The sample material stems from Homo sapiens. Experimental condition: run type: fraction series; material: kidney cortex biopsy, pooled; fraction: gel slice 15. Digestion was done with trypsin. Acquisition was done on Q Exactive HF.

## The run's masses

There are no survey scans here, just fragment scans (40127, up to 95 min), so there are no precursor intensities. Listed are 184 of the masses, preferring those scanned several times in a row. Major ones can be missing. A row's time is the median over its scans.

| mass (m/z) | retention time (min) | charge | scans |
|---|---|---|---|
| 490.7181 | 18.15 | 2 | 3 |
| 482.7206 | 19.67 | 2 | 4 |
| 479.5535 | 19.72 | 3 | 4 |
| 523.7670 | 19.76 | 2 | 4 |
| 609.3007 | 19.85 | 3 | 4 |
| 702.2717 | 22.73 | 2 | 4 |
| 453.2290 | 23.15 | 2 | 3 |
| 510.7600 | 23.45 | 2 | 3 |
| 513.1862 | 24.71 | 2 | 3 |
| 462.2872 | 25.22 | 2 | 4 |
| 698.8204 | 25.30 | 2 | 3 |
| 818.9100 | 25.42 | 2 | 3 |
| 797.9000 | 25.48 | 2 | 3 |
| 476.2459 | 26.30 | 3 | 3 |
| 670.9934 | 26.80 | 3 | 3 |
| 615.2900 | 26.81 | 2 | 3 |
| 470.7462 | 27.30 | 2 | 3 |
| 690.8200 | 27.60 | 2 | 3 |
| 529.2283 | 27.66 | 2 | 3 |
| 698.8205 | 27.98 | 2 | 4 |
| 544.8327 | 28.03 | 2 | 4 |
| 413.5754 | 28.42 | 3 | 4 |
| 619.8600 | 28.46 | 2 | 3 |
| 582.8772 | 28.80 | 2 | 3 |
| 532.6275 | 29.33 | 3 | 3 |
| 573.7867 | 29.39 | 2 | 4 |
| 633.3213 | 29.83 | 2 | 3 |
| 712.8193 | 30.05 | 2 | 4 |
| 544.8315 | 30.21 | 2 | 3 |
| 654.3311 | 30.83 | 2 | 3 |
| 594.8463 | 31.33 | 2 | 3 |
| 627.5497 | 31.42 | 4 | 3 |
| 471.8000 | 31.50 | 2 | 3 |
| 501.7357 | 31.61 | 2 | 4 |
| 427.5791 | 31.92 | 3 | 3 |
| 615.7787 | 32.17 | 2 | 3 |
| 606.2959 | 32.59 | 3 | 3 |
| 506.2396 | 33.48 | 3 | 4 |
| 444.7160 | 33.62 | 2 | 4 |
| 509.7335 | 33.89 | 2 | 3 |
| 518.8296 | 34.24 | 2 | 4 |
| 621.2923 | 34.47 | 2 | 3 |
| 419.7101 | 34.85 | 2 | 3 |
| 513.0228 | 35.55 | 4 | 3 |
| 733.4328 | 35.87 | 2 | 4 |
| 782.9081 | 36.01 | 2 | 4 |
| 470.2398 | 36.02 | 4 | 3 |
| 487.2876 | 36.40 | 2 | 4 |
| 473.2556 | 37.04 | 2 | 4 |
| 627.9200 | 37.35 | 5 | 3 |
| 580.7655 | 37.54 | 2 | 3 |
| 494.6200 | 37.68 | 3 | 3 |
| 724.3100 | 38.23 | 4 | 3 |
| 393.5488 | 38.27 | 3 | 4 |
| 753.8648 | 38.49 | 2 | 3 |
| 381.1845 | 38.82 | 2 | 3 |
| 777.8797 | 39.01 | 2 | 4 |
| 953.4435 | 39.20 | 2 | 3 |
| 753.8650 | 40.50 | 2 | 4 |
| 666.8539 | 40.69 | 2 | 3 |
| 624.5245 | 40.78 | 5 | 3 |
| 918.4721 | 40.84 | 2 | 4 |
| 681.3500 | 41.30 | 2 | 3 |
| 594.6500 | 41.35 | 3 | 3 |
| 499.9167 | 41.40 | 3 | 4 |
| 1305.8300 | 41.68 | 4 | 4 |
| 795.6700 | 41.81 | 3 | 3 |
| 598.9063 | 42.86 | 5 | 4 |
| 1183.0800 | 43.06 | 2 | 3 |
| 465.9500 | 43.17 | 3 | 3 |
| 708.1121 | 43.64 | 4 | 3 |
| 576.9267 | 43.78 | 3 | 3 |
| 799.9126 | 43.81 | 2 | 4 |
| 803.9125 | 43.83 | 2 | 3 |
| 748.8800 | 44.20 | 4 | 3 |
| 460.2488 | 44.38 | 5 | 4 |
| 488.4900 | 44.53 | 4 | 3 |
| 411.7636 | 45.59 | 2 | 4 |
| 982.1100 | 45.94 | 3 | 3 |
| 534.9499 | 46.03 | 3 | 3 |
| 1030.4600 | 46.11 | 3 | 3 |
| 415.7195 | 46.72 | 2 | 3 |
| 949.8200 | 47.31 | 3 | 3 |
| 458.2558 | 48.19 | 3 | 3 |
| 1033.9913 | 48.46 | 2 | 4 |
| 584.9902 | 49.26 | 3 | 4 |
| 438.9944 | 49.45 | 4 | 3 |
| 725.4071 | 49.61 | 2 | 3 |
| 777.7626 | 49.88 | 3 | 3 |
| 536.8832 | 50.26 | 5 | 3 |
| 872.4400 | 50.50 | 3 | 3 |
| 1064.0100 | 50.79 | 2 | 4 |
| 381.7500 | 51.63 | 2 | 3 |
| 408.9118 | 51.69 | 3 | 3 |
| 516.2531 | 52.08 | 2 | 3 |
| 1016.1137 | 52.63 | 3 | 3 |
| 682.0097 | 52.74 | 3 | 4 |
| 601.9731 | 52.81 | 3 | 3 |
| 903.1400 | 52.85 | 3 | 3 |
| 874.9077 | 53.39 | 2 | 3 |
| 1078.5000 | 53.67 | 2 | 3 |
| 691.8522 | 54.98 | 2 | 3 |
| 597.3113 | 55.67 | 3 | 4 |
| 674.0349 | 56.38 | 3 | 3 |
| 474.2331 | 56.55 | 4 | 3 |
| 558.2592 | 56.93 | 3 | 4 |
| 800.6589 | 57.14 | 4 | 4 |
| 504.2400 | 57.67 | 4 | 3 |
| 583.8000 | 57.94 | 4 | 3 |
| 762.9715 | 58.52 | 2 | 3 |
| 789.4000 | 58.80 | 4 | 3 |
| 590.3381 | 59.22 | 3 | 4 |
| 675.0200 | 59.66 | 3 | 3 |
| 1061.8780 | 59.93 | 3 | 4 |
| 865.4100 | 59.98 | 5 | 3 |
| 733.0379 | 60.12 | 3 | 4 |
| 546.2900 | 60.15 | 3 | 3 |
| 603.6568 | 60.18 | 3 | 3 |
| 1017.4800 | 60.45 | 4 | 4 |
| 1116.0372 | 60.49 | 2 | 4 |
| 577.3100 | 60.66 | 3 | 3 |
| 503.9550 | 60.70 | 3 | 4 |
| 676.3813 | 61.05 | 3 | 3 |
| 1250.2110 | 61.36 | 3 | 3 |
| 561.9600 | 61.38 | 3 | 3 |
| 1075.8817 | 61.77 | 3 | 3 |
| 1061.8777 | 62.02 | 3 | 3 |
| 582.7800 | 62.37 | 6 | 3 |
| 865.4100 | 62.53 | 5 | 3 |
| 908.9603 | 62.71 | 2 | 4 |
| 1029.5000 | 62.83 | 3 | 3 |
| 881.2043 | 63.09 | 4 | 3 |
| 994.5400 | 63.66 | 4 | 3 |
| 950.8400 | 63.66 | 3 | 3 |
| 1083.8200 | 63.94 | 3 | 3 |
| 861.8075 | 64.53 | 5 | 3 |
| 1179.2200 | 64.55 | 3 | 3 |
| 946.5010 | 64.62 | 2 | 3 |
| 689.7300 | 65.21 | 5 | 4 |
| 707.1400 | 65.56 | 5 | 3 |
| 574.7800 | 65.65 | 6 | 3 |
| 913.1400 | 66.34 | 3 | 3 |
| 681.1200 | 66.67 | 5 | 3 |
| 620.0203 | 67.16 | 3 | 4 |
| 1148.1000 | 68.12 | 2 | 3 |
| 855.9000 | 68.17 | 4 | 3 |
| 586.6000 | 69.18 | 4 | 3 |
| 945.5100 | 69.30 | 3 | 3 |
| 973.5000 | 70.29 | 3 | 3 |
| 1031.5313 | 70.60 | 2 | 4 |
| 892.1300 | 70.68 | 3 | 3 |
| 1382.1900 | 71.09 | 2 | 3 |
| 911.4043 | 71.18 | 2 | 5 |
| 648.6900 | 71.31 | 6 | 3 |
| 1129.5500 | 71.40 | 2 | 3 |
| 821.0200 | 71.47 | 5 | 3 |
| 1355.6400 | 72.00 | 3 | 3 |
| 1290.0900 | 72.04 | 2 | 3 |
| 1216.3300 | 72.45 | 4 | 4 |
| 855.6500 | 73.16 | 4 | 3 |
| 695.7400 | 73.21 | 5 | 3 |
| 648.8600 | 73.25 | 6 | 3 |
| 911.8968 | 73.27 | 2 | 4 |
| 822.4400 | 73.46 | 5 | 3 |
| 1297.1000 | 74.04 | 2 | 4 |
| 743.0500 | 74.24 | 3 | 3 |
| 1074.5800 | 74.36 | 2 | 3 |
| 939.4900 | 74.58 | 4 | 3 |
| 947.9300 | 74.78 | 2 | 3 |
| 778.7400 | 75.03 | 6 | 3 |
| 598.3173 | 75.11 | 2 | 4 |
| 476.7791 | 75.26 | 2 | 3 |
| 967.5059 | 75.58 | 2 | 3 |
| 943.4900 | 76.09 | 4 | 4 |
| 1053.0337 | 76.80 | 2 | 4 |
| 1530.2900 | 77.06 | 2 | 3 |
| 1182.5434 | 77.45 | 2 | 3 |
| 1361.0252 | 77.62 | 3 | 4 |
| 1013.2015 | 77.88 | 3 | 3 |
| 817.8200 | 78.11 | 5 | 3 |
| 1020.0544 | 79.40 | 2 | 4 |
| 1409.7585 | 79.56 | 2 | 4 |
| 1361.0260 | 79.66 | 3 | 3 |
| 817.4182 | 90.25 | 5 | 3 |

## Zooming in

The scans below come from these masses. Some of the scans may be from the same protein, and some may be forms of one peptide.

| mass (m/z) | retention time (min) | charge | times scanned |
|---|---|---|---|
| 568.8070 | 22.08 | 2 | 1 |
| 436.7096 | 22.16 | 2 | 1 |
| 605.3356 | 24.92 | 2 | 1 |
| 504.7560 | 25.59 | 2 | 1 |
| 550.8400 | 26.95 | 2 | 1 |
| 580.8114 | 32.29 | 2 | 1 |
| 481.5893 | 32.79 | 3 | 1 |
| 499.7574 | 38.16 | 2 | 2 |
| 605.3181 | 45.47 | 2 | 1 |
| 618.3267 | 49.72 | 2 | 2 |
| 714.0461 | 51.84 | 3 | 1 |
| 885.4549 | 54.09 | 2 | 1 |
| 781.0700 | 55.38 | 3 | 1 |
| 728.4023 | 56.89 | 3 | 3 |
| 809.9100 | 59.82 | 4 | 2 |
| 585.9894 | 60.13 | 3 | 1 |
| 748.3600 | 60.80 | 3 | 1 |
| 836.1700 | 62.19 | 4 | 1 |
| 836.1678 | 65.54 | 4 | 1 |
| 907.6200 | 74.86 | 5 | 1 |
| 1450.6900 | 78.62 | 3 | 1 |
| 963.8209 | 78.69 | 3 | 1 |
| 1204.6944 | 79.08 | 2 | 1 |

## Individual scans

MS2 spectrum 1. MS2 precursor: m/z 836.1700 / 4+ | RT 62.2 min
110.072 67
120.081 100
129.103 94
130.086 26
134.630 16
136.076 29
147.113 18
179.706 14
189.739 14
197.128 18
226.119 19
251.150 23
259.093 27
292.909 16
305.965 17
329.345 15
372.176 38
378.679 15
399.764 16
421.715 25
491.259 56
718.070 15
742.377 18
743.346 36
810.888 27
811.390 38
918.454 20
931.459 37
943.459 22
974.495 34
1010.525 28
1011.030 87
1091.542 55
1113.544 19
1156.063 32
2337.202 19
Peak annotations: y1 +K = 147.113; y4 +GTW = 491.259; y6 +HD = 743.346; y6^2 = 372.176; y8 +SI = 943.459; y15^2 = 810.888; y18^2 +LTI = 974.495; y20^2 +SF = 1091.542; y21^2 +E = 1156.063; b9 = 931.459; y1-18 = 129.103; y1-17 = 130.086; b2-17 = 226.119; b8-18^2 = 421.715; internal IH = 251.150; immonium H = 110.072; immonium F = 120.081; y15^2 iso1 = 811.390
Hits:
1. NKMNGTLTAVESFLTIHSGPEGLSIHDGTWK via the M+1 peak (confidence 0.85)
From: Saccharopine dehydrogenase-like oxidoreductase (SCCPDH, Q8NBX0)

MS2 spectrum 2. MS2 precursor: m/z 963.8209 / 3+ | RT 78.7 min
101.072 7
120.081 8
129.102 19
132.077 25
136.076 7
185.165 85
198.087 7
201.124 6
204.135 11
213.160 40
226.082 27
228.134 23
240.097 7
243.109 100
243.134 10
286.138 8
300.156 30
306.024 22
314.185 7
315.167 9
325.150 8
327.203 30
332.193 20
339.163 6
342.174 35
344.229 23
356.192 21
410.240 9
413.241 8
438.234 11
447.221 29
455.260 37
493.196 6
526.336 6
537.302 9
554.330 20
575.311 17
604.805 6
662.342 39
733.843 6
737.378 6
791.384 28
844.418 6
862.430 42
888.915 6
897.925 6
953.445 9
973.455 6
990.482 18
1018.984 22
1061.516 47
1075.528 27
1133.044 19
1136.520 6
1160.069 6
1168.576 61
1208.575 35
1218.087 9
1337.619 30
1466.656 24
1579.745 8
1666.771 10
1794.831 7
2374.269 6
Peak annotations: y2 +GK = 204.135; y3 +Q = 332.193; y4 +D = 447.221; y5 +K = 575.311; y6 +S = 662.342; y7 +E = 791.384; y8 +A = 862.430; y9 +Q = 990.482; y10 +A = 1061.516; y11 +F = 1208.575; y11^2 = 604.805; y12 +E = 1337.619; y13 +E = 1466.656; y13^2 = 733.843; y14 +L = 1579.745; y15 +S = 1666.771; y16 +Q = 1794.831; y16^2 = 897.925; y18^2 +LE = 1018.984; y19^2 +L = 1075.528; y20^2 +D = 1133.044; y21^2 +A = 1168.576; y22^2 +V = 1218.087; b2 +VL = 213.160; b3 +N = 327.203; b4 +Q = 455.260; b5 +V = 554.330; y1-18 = 129.102; y3-17 = 315.167; y8-18 = 844.418; y9-17 = 973.455; y16-18^2 = 888.915; y17-18^2 = 953.445; y21-17^2 = 1160.069; b4-17 = 438.234; b5-17 = 537.302; a2 = 185.165; a5 = 526.336; internal SL = 201.124; internal LN = 228.134; internal NQ = 243.109; internal LE = 243.134; internal VAD = 286.138; internal ADL = 300.156; internal NQV = 342.174; internal LNQ = 356.192; internal ADLL = 413.241; immonium Q = 101.072; immonium F = 120.081
Hits:
1. VLNQVADLLEQSLEEFAQAESKDQGK (confidence 0.99)
From: 2-aminomuconic semialdehyde dehydrogenase (ALDH8A1, Q9H2A2)

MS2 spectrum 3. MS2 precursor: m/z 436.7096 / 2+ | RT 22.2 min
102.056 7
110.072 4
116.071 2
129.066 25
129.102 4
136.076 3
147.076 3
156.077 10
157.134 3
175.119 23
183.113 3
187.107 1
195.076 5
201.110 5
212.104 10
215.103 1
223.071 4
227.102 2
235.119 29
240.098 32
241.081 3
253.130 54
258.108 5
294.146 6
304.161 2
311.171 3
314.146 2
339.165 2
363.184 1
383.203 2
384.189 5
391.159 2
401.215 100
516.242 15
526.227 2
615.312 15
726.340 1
Peak annotations: y1 +R = 175.119; y2 +E = 304.161; y3 +P = 401.215; y4 +D = 516.242; y5 +V = 615.312; b2 +EQ = 258.108; y3-18 = 383.203; y3-17 = 384.189; y6-17 = 726.340; y6-18^2 = 363.184; b2-18 = 240.098; b2-17 = 241.081; b3-18 = 339.165; a1 = 102.056; internal VD-28 = 187.107; internal VD = 215.103; internal PE = 227.102
Hits:
1. EQVDPER (confidence 0.99)
From: Saccharopine dehydrogenase-like oxidoreductase (SCCPDH, Q8NBX0)

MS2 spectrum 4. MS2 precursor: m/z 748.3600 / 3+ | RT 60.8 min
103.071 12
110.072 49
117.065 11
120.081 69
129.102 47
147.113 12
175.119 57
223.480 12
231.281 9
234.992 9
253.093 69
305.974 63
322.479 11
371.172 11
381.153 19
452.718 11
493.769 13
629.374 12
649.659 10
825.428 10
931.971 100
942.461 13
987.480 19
Peak annotations: y1 +R = 175.119; y6 = 629.374; y9^2 +EID = 493.769; y16^2 = 931.971; b2 +DH = 253.093; b3 +Q = 381.153; y17-17^2 = 987.480; internal PC[Carbamidomethyl]I = 371.172; immonium H = 110.072; immonium F = 120.081
Hits:
1. DHQPC[Carbamidomethyl]IIFMDEIDAIGGRR (confidence 0.80)
From: 26S proteasome regulatory subunit 10B (PSMC6, P62333), if the peptide is right

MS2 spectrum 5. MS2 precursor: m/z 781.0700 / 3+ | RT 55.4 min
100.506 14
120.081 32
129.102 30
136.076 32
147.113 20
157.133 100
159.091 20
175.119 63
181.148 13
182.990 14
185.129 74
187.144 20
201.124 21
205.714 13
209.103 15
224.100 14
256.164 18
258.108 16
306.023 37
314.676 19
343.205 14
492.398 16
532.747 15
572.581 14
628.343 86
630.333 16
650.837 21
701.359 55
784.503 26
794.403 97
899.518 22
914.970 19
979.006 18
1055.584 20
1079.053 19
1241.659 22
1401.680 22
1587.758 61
Peak annotations: y1 +R = 175.119; y3 +PA = 343.205; y7 = 784.503; y8 +D = 899.518; y13^2 = 701.359; y14^2 +W = 794.403; y16^2 +QI = 914.970; y18^2 +GA = 979.006; y20^2 +AE = 1079.053; b2 +AL = 185.129; b3 +A = 256.164; a2 = 157.133; internal LS = 201.124; internal AEG = 258.108; immonium W = 159.091
Hits:
1. ALAEGAQIWC[Carbamidomethyl]GEGVDKLSLPAR (confidence 0.90)
From: 2-aminomuconic semialdehyde dehydrogenase (ALDH8A1, Q9H2A2)

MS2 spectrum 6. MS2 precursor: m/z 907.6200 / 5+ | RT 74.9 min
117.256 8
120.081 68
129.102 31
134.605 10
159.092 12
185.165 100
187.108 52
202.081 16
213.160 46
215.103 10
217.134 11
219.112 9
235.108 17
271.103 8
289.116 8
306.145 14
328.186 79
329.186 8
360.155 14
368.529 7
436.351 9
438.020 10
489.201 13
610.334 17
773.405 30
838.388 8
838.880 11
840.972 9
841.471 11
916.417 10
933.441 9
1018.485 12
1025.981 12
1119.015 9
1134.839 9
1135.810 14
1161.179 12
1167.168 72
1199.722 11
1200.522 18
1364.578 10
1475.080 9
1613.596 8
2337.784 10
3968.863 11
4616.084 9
Peak annotations: y5 = 610.334; y6 +Y = 773.405; y8 +NM = 1018.485; y13^2 = 838.388; y16^2 +FLD = 1025.981; y17^2 +W = 1119.015; y27^3 = 1134.839; y28^3 +P = 1167.168; b2 +VL = 213.160; b3 +D = 328.186; y1-18 = 129.102; a2 = 185.165; internal VS = 187.108; internal SN = 202.081; internal DV = 215.103; internal FA = 219.112; internal SF = 235.108; internal SNS-18 = 271.103; internal SNS = 289.116; internal SFA = 306.145; internal PFD = 360.155; internal PFDE = 489.201; immonium F = 120.081; immonium W = 159.092
Hits:
1. VLDVSNSFAVPFDEDDKDDSVWFLDHDYLENMYGMFKK via the M+3 peak (confidence 0.80)
2. VLDVSN[Deamidated]SFAVPFDEDDKDDSVWFLDHDYLENMYGMFKK via the M+2 peak (confidence 0.10)
From: 26S proteasome non-ATPase regulatory subunit 7 (PSMD7, P51665)

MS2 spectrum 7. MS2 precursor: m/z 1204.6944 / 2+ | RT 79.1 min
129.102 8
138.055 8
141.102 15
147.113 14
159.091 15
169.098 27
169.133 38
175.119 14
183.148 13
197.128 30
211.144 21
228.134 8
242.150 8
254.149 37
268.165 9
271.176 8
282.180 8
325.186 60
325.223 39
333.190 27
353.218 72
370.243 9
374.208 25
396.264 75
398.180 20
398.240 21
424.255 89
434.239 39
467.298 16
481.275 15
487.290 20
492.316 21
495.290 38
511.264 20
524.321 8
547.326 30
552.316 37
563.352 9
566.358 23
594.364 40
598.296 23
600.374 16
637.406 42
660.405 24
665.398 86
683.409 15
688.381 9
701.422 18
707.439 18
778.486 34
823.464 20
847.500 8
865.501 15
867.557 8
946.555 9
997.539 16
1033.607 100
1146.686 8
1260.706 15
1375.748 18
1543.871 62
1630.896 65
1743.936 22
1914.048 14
Peak annotations: y1 +K = 147.113; y2 +W = 333.190; y3 +T = 434.239; y4 +L = 547.326; y5 +L = 660.405; y6 +Y = 823.464; y8 +PL = 1033.607; y9 +L = 1146.686; y12 +PWN = 1543.871; y13 +S = 1630.896; b2 +AP = 169.098; b3 +V = 268.165; b4 +G = 325.186; b5 +V = 424.255; b6 +A = 495.290; b7 +G = 552.316; b8 +L = 665.398; b9 +I = 778.486; b10 +S = 865.501; b14 = 1375.748; y1-18 = 129.102; b10-18 = 847.500; a2 = 141.102; a6 = 467.298; a7 = 524.321; a8 = 637.406; internal PV-28 = 169.133; internal LP-28 = 183.148; internal PV = 197.128; internal LP = 211.144; internal NL = 228.134; internal AGL = 242.150; internal PVG = 254.149; internal PVGV = 353.218; internal PLY = 374.208; internal PWN = 398.180; internal PVGVAG = 481.275; internal LPLY = 487.290; internal PWNL = 511.264; internal PLYLL = 600.374; internal PLYLLT = 701.422; immonium W = 159.091
Hits:
1. APVGVAGLISPWNLPLYLLTWK (confidence 0.99)
From: 2-aminomuconic semialdehyde dehydrogenase (ALDH8A1, Q9H2A2)

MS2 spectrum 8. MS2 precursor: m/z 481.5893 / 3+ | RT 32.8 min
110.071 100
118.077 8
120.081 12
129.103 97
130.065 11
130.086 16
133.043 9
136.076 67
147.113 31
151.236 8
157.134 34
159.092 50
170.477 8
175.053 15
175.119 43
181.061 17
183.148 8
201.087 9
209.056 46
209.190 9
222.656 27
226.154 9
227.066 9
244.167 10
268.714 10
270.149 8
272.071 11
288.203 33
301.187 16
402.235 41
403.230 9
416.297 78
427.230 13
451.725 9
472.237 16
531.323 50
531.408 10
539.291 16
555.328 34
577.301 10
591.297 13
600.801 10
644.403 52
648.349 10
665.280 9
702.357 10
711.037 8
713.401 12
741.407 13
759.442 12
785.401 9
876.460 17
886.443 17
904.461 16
Peak annotations: y1 +K = 147.113; y2 +P = 244.167; y3 +G = 301.187; y4 +T = 402.235; y5 +H = 539.291; y5^2 = 270.149; y6 +Y = 702.357; b5 = 555.328; b6 +W = 741.407; b7 +Y = 904.461; y1-18 = 129.103; y1-17 = 130.086; y2-18 = 226.154; y11-18^2 = 648.349; b7-18 = 886.443; b10-18^2 = 591.297; immonium H = 110.071; immonium Y = 136.076; immonium W = 159.092
Hits:
1. ERIVGWYHTGPK (confidence 0.99)
From: 26S proteasome non-ATPase regulatory subunit 7 (PSMD7, P51665)

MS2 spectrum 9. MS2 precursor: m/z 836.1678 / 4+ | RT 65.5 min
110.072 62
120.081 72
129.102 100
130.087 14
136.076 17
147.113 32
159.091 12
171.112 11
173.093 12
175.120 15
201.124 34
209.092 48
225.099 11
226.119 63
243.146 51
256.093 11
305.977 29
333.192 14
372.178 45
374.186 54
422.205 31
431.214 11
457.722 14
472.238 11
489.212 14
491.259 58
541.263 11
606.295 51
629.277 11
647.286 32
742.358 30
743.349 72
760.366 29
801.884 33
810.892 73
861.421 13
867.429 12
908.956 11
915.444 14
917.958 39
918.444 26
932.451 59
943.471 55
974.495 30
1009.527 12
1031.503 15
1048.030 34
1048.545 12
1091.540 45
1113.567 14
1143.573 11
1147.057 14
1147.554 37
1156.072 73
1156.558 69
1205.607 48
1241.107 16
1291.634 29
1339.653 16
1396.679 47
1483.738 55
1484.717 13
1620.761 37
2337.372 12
Peak annotations: y1 +K = 147.113; y2 +W = 333.192; y4 +GT = 491.259; y5 +D = 606.295; y6 +H = 743.349; y6^2 = 372.178; y8 +SI = 943.471; y8^2 = 472.238; y10 +GL = 1113.567; y12 +PE = 1339.653; y13 +G = 1396.679; y14 +S = 1483.738; y14^2 = 742.358; y15 +H = 1620.761; y15^2 = 810.892; y16^2 +I = 867.429; y17^2 +T = 917.958; y18^2 +L = 974.495; y19^2 +F = 1048.030; y20^2 +S = 1091.540; y21^2 +E = 1156.072; y22^2 +V = 1205.607; y23^2 +A = 1241.107; y24^2 +T = 1291.634; y28^2 = 1484.717; b2 +NK = 243.146; b3 +M = 374.186; b4 +N[Deamidated] = 489.212; b6 +GT = 647.286; b7 +L = 760.366; b8 +T = 861.421; b8^2 = 431.214; b9 +A = 932.451; b10 +V = 1031.503; b22^2 = 1143.573; y1-18 = 129.102; y1-17 = 130.087; y15-18^2 = 801.884; y17-18^2 = 908.956; y21-18^2 = 1147.057; y21-17^2 = 1147.554; b2-17 = 226.119; b6-18 = 629.277; b8-18^2 = 422.205; b9-18^2 = 457.722; internal AV = 171.112; internal TA = 173.093; internal LS = 201.124; internal HS = 225.099; immonium H = 110.072; immonium F = 120.081; immonium W = 159.091
Hits:
1. NKMN[Deamidated]GTLTAVESFLTIHSGPEGLSIHDGTWK (confidence 0.98)
From: Saccharopine dehydrogenase-like oxidoreductase (SCCPDH, Q8NBX0)

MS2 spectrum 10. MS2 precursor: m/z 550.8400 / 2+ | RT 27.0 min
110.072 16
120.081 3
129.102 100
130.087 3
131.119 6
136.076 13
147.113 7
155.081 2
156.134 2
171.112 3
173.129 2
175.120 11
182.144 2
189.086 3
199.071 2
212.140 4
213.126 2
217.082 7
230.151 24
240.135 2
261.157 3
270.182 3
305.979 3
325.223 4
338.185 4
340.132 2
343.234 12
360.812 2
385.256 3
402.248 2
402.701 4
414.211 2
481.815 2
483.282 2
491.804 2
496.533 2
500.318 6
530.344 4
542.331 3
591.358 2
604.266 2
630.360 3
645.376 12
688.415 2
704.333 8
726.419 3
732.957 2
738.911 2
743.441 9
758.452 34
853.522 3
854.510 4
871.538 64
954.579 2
Peak annotations: y1 +K = 147.113; y2 +N = 261.157; y4 +RL = 530.344; y5 +D = 645.376; y6 +I = 758.452; y7 +L = 871.538; y8^2 +K = 500.318; b2 +TK = 230.151; b3 +L = 343.234; b8 = 954.579; y1-18 = 129.102; y1-17 = 130.087; y7-18 = 853.522; y7-17 = 854.510; y8-17^2 = 491.804; b2-18 = 212.140; b2-17 = 213.126; b3-18 = 325.223; precursor-17^2 = 542.331
Hits:
1. TKLIDRLNK (confidence 0.90)
From: Saccharopine dehydrogenase-like oxidoreductase (SCCPDH, Q8NBX0)

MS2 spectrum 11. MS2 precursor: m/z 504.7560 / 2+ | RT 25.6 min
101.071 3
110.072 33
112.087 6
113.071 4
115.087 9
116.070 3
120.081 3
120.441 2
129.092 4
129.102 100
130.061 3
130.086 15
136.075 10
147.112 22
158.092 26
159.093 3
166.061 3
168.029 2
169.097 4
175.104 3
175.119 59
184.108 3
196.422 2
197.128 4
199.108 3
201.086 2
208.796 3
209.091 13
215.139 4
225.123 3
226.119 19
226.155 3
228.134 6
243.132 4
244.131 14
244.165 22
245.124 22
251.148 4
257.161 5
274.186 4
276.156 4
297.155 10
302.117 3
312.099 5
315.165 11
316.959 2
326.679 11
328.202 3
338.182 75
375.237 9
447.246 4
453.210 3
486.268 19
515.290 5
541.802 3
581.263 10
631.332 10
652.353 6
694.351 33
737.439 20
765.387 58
Peak annotations: y1 +R = 175.119; y2 +Y = 338.182; y3 +D = 453.210; y4 +Q = 581.263; y5 +L = 694.351; y6 +A = 765.387; y7^2 +K = 447.246; b2 +DK = 244.131; b3 +A = 315.165; y1-17 = 158.092; b2-18 = 226.119; b3-18 = 297.155; immonium Q = 101.071; immonium R-17 = 112.087; immonium Y = 136.075
Hits:
1. DKALQDYR (confidence 0.90)
From: 26S proteasome regulatory subunit 10B (PSMC6, P62333)

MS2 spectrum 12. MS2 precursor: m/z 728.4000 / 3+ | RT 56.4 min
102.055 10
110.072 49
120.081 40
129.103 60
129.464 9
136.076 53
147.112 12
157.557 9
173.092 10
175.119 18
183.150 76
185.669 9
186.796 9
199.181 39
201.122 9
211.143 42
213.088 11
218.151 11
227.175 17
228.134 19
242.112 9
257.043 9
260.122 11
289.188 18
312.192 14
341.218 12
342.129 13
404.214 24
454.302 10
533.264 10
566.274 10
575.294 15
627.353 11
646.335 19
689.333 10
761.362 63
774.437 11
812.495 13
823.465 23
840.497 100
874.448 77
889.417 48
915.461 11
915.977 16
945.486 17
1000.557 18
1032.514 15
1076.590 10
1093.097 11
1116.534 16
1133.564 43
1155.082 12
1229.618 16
Peak annotations: none
Hits: no confident match

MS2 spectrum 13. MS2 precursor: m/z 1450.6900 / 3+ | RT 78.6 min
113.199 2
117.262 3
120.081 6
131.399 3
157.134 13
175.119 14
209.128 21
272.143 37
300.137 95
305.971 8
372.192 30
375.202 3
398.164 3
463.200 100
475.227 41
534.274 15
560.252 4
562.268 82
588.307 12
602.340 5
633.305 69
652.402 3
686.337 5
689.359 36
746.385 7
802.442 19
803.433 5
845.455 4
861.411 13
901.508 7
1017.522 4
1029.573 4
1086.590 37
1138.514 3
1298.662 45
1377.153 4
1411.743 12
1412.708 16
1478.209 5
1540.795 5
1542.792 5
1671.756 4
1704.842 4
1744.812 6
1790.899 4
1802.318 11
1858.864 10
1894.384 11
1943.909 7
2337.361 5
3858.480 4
Peak annotations: y1 +R = 175.119; y4 +GNE = 475.227; y5 +I = 588.307; y6 +T = 689.359; y7 +I = 802.442; y8 +V = 901.508; y9 +Q = 1029.573; y10 +G = 1086.590; y12 +PD = 1298.662; y13 +L = 1411.743; y14 +E = 1540.795; y16 +SY = 1790.899; b14 = 1671.756; internal PDGQ = 398.164; immonium F = 120.081
Hits:
1. LC[Carbamidomethyl]YVALDFEQEMATVASSSSLEKSYELPDGQVITIGNER (confidence 0.90)
From: POTE ankyrin domain family member F (POTEF, A5A3E0)

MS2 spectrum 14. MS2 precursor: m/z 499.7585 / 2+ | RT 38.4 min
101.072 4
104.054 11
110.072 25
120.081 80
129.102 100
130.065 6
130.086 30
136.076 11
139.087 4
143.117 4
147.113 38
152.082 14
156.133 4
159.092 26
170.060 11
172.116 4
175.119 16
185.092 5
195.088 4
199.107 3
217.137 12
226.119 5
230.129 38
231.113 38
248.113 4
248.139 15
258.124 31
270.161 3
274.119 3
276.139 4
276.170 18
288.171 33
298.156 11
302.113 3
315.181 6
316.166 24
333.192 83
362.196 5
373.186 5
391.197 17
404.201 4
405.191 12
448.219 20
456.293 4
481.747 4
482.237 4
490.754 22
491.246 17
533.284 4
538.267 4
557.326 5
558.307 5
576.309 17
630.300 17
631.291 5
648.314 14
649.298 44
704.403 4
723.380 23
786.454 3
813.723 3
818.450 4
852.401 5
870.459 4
Peak annotations: y1 +K = 147.113; y2 +W = 333.192; y3 +D = 448.219; y4 +K = 576.309; y5 +F = 723.380; y5^2 = 362.196; y6 +F = 870.459; b2 +QF = 276.139; b6 = 852.401; y1-18 = 129.102; y1-17 = 130.086; y2-18 = 315.181; y2-17 = 316.166; y4-18 = 558.307; b2-18 = 258.124; b3-18 = 405.191; b4-18 = 533.284; b5-18 = 648.314; b5-17 = 649.298; a1 = 101.072; a2 = 248.139; precursor-18^2 = 490.754; precursor-17^2 = 491.246; internal DW-28 = 274.119; internal FK = 276.170; internal DW = 302.113; internal FKD = 391.197; internal FFKD = 538.267; immonium F = 120.081; immonium W = 159.092
Hits:
1. QFFKDWK (confidence 0.99)
From: Macrophage-capping protein (CAPG, P40121)

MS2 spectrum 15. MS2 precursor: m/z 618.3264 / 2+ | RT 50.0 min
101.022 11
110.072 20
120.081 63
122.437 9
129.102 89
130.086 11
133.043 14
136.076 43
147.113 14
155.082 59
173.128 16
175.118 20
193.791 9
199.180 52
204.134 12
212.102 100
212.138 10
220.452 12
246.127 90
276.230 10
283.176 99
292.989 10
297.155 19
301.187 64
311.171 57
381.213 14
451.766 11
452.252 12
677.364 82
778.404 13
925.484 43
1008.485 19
Peak annotations: y1 +K = 147.113; y3 +FS = 381.213; y4 +A = 452.252; y7 +PGA = 677.364; y8 +T = 778.404; y9 +F = 925.484; b2 +[Delta:H(2)C(2)]-AG = 155.082; b3 +G = 212.102; b4 +V = 311.171; y1-18 = 129.102; y1-17 = 130.086; a4 = 283.176; internal PGAA = 297.155; immonium F = 120.081
Hits:
1. [Delta:H(2)C(2)]-AGGVFTPGAAFSK (confidence 0.85)
From: Saccharopine dehydrogenase-like oxidoreductase (SCCPDH, Q8NBX0)

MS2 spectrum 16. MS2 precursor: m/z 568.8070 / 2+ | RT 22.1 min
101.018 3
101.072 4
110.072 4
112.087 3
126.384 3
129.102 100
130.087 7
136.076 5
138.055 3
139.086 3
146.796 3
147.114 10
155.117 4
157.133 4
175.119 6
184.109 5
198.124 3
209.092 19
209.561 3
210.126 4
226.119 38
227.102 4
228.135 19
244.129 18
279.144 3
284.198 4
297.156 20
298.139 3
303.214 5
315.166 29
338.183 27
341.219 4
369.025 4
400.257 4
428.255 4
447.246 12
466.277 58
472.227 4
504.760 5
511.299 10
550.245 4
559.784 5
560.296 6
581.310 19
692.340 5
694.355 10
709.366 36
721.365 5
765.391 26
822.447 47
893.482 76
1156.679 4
Against scan 11, this peptide measures about 128.10 Da heavier. Shared peaks include scan 11's b2 and b3. Moved by the same mass: scan 11's y1 to 303.214 (y2 here), y2 to 466.277 (y3 here), y3 to 581.310 (y4 here), y4 to 709.366 (y5 here), y5 to 822.447 (y6 here).
Peak annotations: y1 +K = 147.114; y2 +R = 303.214; y3 +Y = 466.277; y4 +D = 581.310; y5 +Q = 709.366; y6 +L = 822.447; y7 +A = 893.482; y7^2 = 447.246; y8^2 +K = 511.299; b2 +DK = 244.129; b3 +A = 315.166; b4 +L = 428.255; y1-18 = 129.102; y1-17 = 130.087; y5-17 = 692.340; b2-18 = 226.119; b2-17 = 227.102; b3-18 = 297.156; b3-17 = 298.139; a4 = 400.257; precursor-17^2 = 560.296; immonium Q = 101.072; immonium R-17 = 112.087; immonium Y = 136.076
Hits:
1. DKALQDYRK (confidence 0.99)
From: 26S proteasome regulatory subunit 10B (PSMC6, P62333)

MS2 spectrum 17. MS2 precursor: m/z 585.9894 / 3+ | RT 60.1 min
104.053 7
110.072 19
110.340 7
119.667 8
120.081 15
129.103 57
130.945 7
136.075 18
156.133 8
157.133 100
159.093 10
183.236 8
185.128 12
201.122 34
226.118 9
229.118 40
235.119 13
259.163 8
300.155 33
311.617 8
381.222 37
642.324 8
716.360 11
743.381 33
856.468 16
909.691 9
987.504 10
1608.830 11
Peak annotations: y3 +PHK = 381.222; y6 +TFN = 743.381; y7 +L = 856.468; y8 +M = 987.504; b2 +AL = 185.128; b3 +D = 300.155; y1-18 = 129.103; a2 = 157.133; internal LD-28 = 201.122; internal LD = 229.118; internal PH = 235.119; immonium M = 104.053; immonium H = 110.072; immonium F = 120.081
Hits:
1. ALDLLDKMLTFNPHK (confidence 0.99)
From: Mitogen-activated protein kinase 1 (MAPK1, P28482)

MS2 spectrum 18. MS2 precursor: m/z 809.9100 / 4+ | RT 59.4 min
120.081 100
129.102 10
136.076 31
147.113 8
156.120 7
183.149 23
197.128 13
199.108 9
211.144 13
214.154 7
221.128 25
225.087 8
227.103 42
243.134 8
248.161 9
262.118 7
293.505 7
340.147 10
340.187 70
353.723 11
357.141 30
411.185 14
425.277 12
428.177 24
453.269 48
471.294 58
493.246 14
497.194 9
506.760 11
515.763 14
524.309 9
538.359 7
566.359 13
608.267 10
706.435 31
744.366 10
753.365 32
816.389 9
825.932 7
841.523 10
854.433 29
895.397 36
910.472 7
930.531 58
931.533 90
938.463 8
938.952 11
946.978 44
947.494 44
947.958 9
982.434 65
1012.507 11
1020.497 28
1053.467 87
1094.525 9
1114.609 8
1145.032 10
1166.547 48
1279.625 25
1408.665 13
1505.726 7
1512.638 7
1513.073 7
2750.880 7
Peak annotations: y1 +K = 147.113; y4 +PNI = 471.294; y7 +KNK = 841.523; y10 +GTD = 1114.609; y15^2 = 825.932; y16^2 +G = 854.433; y18^2 +GQ = 946.978; y19^2 +F = 1020.497; b9 = 947.494; y1-18 = 129.102; y18-17^2 = 938.463; b3-17 = 340.147; b4-17 = 411.185; b8-18 = 816.389; a2 = 214.154; immonium F = 120.081; immonium Y = 136.076
Hits:
1. QIDAASFTLTFFGQGYSQGTGTDKNKPNIK via the M+2 peak (confidence 0.80)
2. Q[Deamidated]IDAASFTLTFFGQGYSQGTGTDKNKPNIK via the M+1 peak (confidence 0.10)
From: Saccharopine dehydrogenase-like oxidoreductase (SCCPDH, Q8NBX0)

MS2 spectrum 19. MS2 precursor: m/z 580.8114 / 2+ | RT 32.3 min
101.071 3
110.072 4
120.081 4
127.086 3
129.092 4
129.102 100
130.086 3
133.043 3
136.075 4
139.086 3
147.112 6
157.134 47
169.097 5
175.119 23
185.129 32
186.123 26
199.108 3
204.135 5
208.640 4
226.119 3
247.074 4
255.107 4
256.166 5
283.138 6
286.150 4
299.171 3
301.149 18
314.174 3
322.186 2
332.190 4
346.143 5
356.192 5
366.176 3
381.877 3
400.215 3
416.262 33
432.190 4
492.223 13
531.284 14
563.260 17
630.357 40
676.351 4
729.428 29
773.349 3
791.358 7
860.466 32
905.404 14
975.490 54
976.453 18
Peak annotations: y1 +R = 175.119; y3 +IQ = 416.262; y4 +D = 531.284; y5 +V = 630.357; y6 +V = 729.428; y7 +M = 860.466; y8 +D = 975.490; b2 +GK = 186.123; b3 +D = 301.149; b4 +M = 432.190; y2-17 = 286.150; b2-17 = 169.097; b3-18 = 283.138; internal DM = 247.074; internal DMV = 346.143; immonium Q = 101.071
Hits:
1. GKDMVVDIQR (confidence 0.99)
From: Nuclear migration protein nudC (NUDC, Q9Y266)

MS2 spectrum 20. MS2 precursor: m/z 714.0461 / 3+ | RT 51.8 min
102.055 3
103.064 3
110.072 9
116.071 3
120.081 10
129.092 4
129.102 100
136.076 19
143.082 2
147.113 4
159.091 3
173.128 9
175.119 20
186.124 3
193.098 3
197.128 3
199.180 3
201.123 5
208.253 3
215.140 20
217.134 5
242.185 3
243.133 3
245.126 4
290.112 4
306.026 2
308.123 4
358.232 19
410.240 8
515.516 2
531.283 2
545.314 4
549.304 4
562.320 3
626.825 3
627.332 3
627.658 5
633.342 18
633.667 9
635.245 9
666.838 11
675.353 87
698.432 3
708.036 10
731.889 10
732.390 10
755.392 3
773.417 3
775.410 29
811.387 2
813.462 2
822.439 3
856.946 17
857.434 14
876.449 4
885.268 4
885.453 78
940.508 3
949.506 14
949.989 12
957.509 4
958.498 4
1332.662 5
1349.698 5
Peak annotations: y1 +R = 175.119; y6^2 = 358.232; y11^2 = 626.825; y12 +P = 1349.698; y12^2 = 675.353; y13^2 +I = 731.889; y14^2 +S = 775.410; y15^2 +Y = 856.946; y16^2 +G = 885.453; y17^2 +K = 949.506; b2 +EL = 243.133; y6-17 = 698.432; y7-17 = 813.462; y9-17 = 957.509; y12-17 = 1332.662; y12-17^2 = 666.838; y16-18^2 = 876.449; b4-18 = 410.240; b7-18 = 773.417; a1 = 102.055; a2 = 215.140; precursor-18^3 = 708.036; internal SI-28 = 173.128; internal KG = 186.124; internal SI = 201.123; internal PF-28 = 217.134; internal LK = 242.185; internal PF = 245.126; internal GYS-18 = 290.112; internal GYS = 308.123; internal PFMGSD = 635.245; immonium F = 120.081; immonium Y = 136.076; y11^2 iso1 = 627.332; y13^2 iso1 = 732.390
Hits:
1. ELKGYSIPFMGSDVSVVRR (confidence 0.99)
From: Saccharopine dehydrogenase-like oxidoreductase (SCCPDH, Q8NBX0)

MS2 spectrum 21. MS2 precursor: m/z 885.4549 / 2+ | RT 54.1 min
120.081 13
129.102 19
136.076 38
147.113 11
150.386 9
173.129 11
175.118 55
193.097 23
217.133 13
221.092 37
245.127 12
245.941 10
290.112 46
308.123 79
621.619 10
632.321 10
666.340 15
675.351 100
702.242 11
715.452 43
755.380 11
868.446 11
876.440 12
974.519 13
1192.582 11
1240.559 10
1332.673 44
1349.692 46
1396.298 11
Relative to scan 20, the neutral mass is about 370.22 Da lighter. Recurring here: that scan's y1, y12 and y12^2.
Peak annotations: y1 +R = 175.118; y6 = 715.452; y12 = 1349.692; y12^2 = 675.351; b2 +GY = 221.092; b3 +S = 308.123; y12-17 = 1332.673; y12-18^2 = 666.340; b3-18 = 290.112; a2 = 193.097; precursor-18^2 = 876.440; internal PF-28 = 217.133; internal PF = 245.127; immonium F = 120.081; immonium Y = 136.076
Hits:
1. GYSIPFMGSDVSVVRR (confidence 0.90)
From: Saccharopine dehydrogenase-like oxidoreductase (SCCPDH, Q8NBX0)

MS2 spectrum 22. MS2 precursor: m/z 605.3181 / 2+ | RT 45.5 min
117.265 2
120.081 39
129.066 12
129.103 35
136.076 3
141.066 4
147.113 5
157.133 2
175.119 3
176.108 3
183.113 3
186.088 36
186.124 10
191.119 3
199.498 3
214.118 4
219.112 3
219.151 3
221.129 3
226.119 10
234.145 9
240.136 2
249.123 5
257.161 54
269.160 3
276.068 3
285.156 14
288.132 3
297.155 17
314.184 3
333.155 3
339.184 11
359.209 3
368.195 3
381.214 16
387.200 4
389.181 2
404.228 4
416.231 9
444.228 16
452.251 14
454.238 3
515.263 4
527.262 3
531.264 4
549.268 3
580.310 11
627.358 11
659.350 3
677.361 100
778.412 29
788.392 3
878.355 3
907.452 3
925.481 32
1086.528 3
Against scan 15, this peptide measures about 26.02 Da lighter. Shared peaks include scan 15's y1, y3, y4, y7, y8 and y9. Moved by the same mass: scan 15's b2 to 129.066, b3 to 186.088, b4 to 285.156.
Peak annotations: y1 +K = 147.113; y2 +S = 234.145; y3 +F = 381.214; y4 +A = 452.251; y6 +GA = 580.310; y7 +P = 677.361; y7^2 = 339.184; y8 +T = 778.412; y9 +F = 925.481; b2 +AG = 129.066; b3 +G = 186.088; b4 +V = 285.156; y1-18 = 129.103; y7-18 = 659.350; y9-18^2 = 454.238; b6-18 = 515.263; a4 = 257.161; internal AF-28 = 191.119; internal GGV = 214.118; internal AF = 219.112; internal FT-28 = 221.129; internal PGA = 226.119; internal FT = 249.123; internal PGAA = 297.155; internal PGAAF = 444.228; immonium F = 120.081
Hits:
1. AGGVFTPGAAFSK (confidence 0.99)
From: Saccharopine dehydrogenase-like oxidoreductase (SCCPDH, Q8NBX0)

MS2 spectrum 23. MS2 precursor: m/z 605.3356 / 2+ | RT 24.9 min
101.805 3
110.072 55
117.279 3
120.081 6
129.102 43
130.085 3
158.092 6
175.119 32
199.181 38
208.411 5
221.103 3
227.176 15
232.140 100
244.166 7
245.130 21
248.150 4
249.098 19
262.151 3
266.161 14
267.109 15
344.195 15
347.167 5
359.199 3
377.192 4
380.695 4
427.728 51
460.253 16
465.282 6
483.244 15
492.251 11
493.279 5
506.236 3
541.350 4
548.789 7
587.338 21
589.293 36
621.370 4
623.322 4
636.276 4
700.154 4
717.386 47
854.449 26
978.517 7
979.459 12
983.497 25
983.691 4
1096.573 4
Peak annotations: y1 +R = 175.119; y2 +G = 232.140; y3 +D = 347.167; y4 +I = 460.253; y5 +E = 589.293; y6 +K = 717.386; y6^2 = 359.199; y7 +H = 854.449; y7^2 = 427.728; y8 +E = 983.497; y8^2 = 492.251; y9 +L = 1096.573; y9^2 = 548.789; b2 +LL = 227.176; b4 +EH = 493.279; b5 +K = 621.370; b8 +EID = 978.517; y1-17 = 158.092; y8-18^2 = 483.244; a2 = 199.181; a4 = 465.282; internal EH-18 = 249.098; internal HK = 266.161; internal EH = 267.109; immonium H = 110.072
Hits:
1. LLEHKEIDGR (confidence 0.99)
From: 26S proteasome regulatory subunit 10B (PSMC6, P62333)

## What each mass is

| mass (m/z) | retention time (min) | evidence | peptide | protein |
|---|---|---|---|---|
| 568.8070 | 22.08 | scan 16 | DKALQDYRK | PSMC6 |
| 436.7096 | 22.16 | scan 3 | EQVDPER | SCCPDH |
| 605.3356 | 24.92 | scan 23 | LLEHKEIDGR | PSMC6 |
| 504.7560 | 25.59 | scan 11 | DKALQDYR | PSMC6 |
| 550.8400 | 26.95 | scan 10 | TKLIDRLNK | SCCPDH |
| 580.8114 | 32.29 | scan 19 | GKDMVVDIQR | NUDC |
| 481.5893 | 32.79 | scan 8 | ERIVGWYHTGPK | PSMD7 |
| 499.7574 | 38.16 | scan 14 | QFFKDWK | CAPG |
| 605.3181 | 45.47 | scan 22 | AGGVFTPGAAFSK | SCCPDH |
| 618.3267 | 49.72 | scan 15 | [Delta:H(2)C(2)]-AGGVFTPGAAFSK | SCCPDH |
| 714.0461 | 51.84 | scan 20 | ELKGYSIPFMGSDVSVVRR | SCCPDH |
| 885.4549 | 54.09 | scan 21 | GYSIPFMGSDVSVVRR | SCCPDH |
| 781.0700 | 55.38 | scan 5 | ALAEGAQIWC[Carbamidomethyl]GEGVDKLSLPAR | ALDH8A1 |
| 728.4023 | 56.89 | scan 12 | unassigned | - |
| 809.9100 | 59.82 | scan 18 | QIDAASFTLTFFGQGYSQGTGTDKNKPNIK via the M+2 peak (uncertain) | SCCPDH |
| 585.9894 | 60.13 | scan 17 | ALDLLDKMLTFNPHK | MAPK1 |
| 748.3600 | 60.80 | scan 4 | DHQPC[Carbamidomethyl]IIFMDEIDAIGGRR (uncertain) | PSMC6, if the peptide is right |
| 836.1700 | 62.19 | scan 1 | NKMNGTLTAVESFLTIHSGPEGLSIHDGTWK via the M+1 peak | SCCPDH |
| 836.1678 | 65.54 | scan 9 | NKMN[Deamidated]GTLTAVESFLTIHSGPEGLSIHDGTWK | SCCPDH |
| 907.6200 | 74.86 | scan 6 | VLDVSNSFAVPFDEDDKDDSVWFLDHDYLENMYGMFKK via the M+3 peak (uncertain) | PSMD7 |
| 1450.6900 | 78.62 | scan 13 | LC[Carbamidomethyl]YVALDFEQEMATVASSSSLEKSYELPDGQVITIGNER | POTEF |
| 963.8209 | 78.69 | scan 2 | VLNQVADLLEQSLEEFAQAESKDQGK | ALDH8A1 |
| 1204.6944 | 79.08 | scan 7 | APVGVAGLISPWNLPLYLLTWK | ALDH8A1 |

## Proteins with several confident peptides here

- Scans 1, 3, 9, 10, 15, 18, 20, 21 and 22: 7 peptides of Saccharopine dehydrogenase-like oxidoreductase (SCCPDH, Q8NBX0). These scans cover residues 30-36, 168-198, 240-258, 330-359 and 395-416 of its 429 residues.
- Scans 2, 5 and 7: 3 peptides of 2-aminomuconic semialdehyde dehydrogenase (ALDH8A1, Q9H2A2). These scans cover residues 72-97, 143-164 and 345-366 of its 487 residues.
- Scans 6 and 8: 2 peptides of 26S proteasome non-ATPase regulatory subunit 7 (PSMD7, P51665). These scans cover residues 47-84 and 89-100 of its 324 residues.
- Scans 11, 16 and 23: 3 peptides of 26S proteasome regulatory subunit 10B (PSMC6, P62333). These scans cover residues 6-14 and 16-25 of its 389 residues. Scan 4 may belong here too.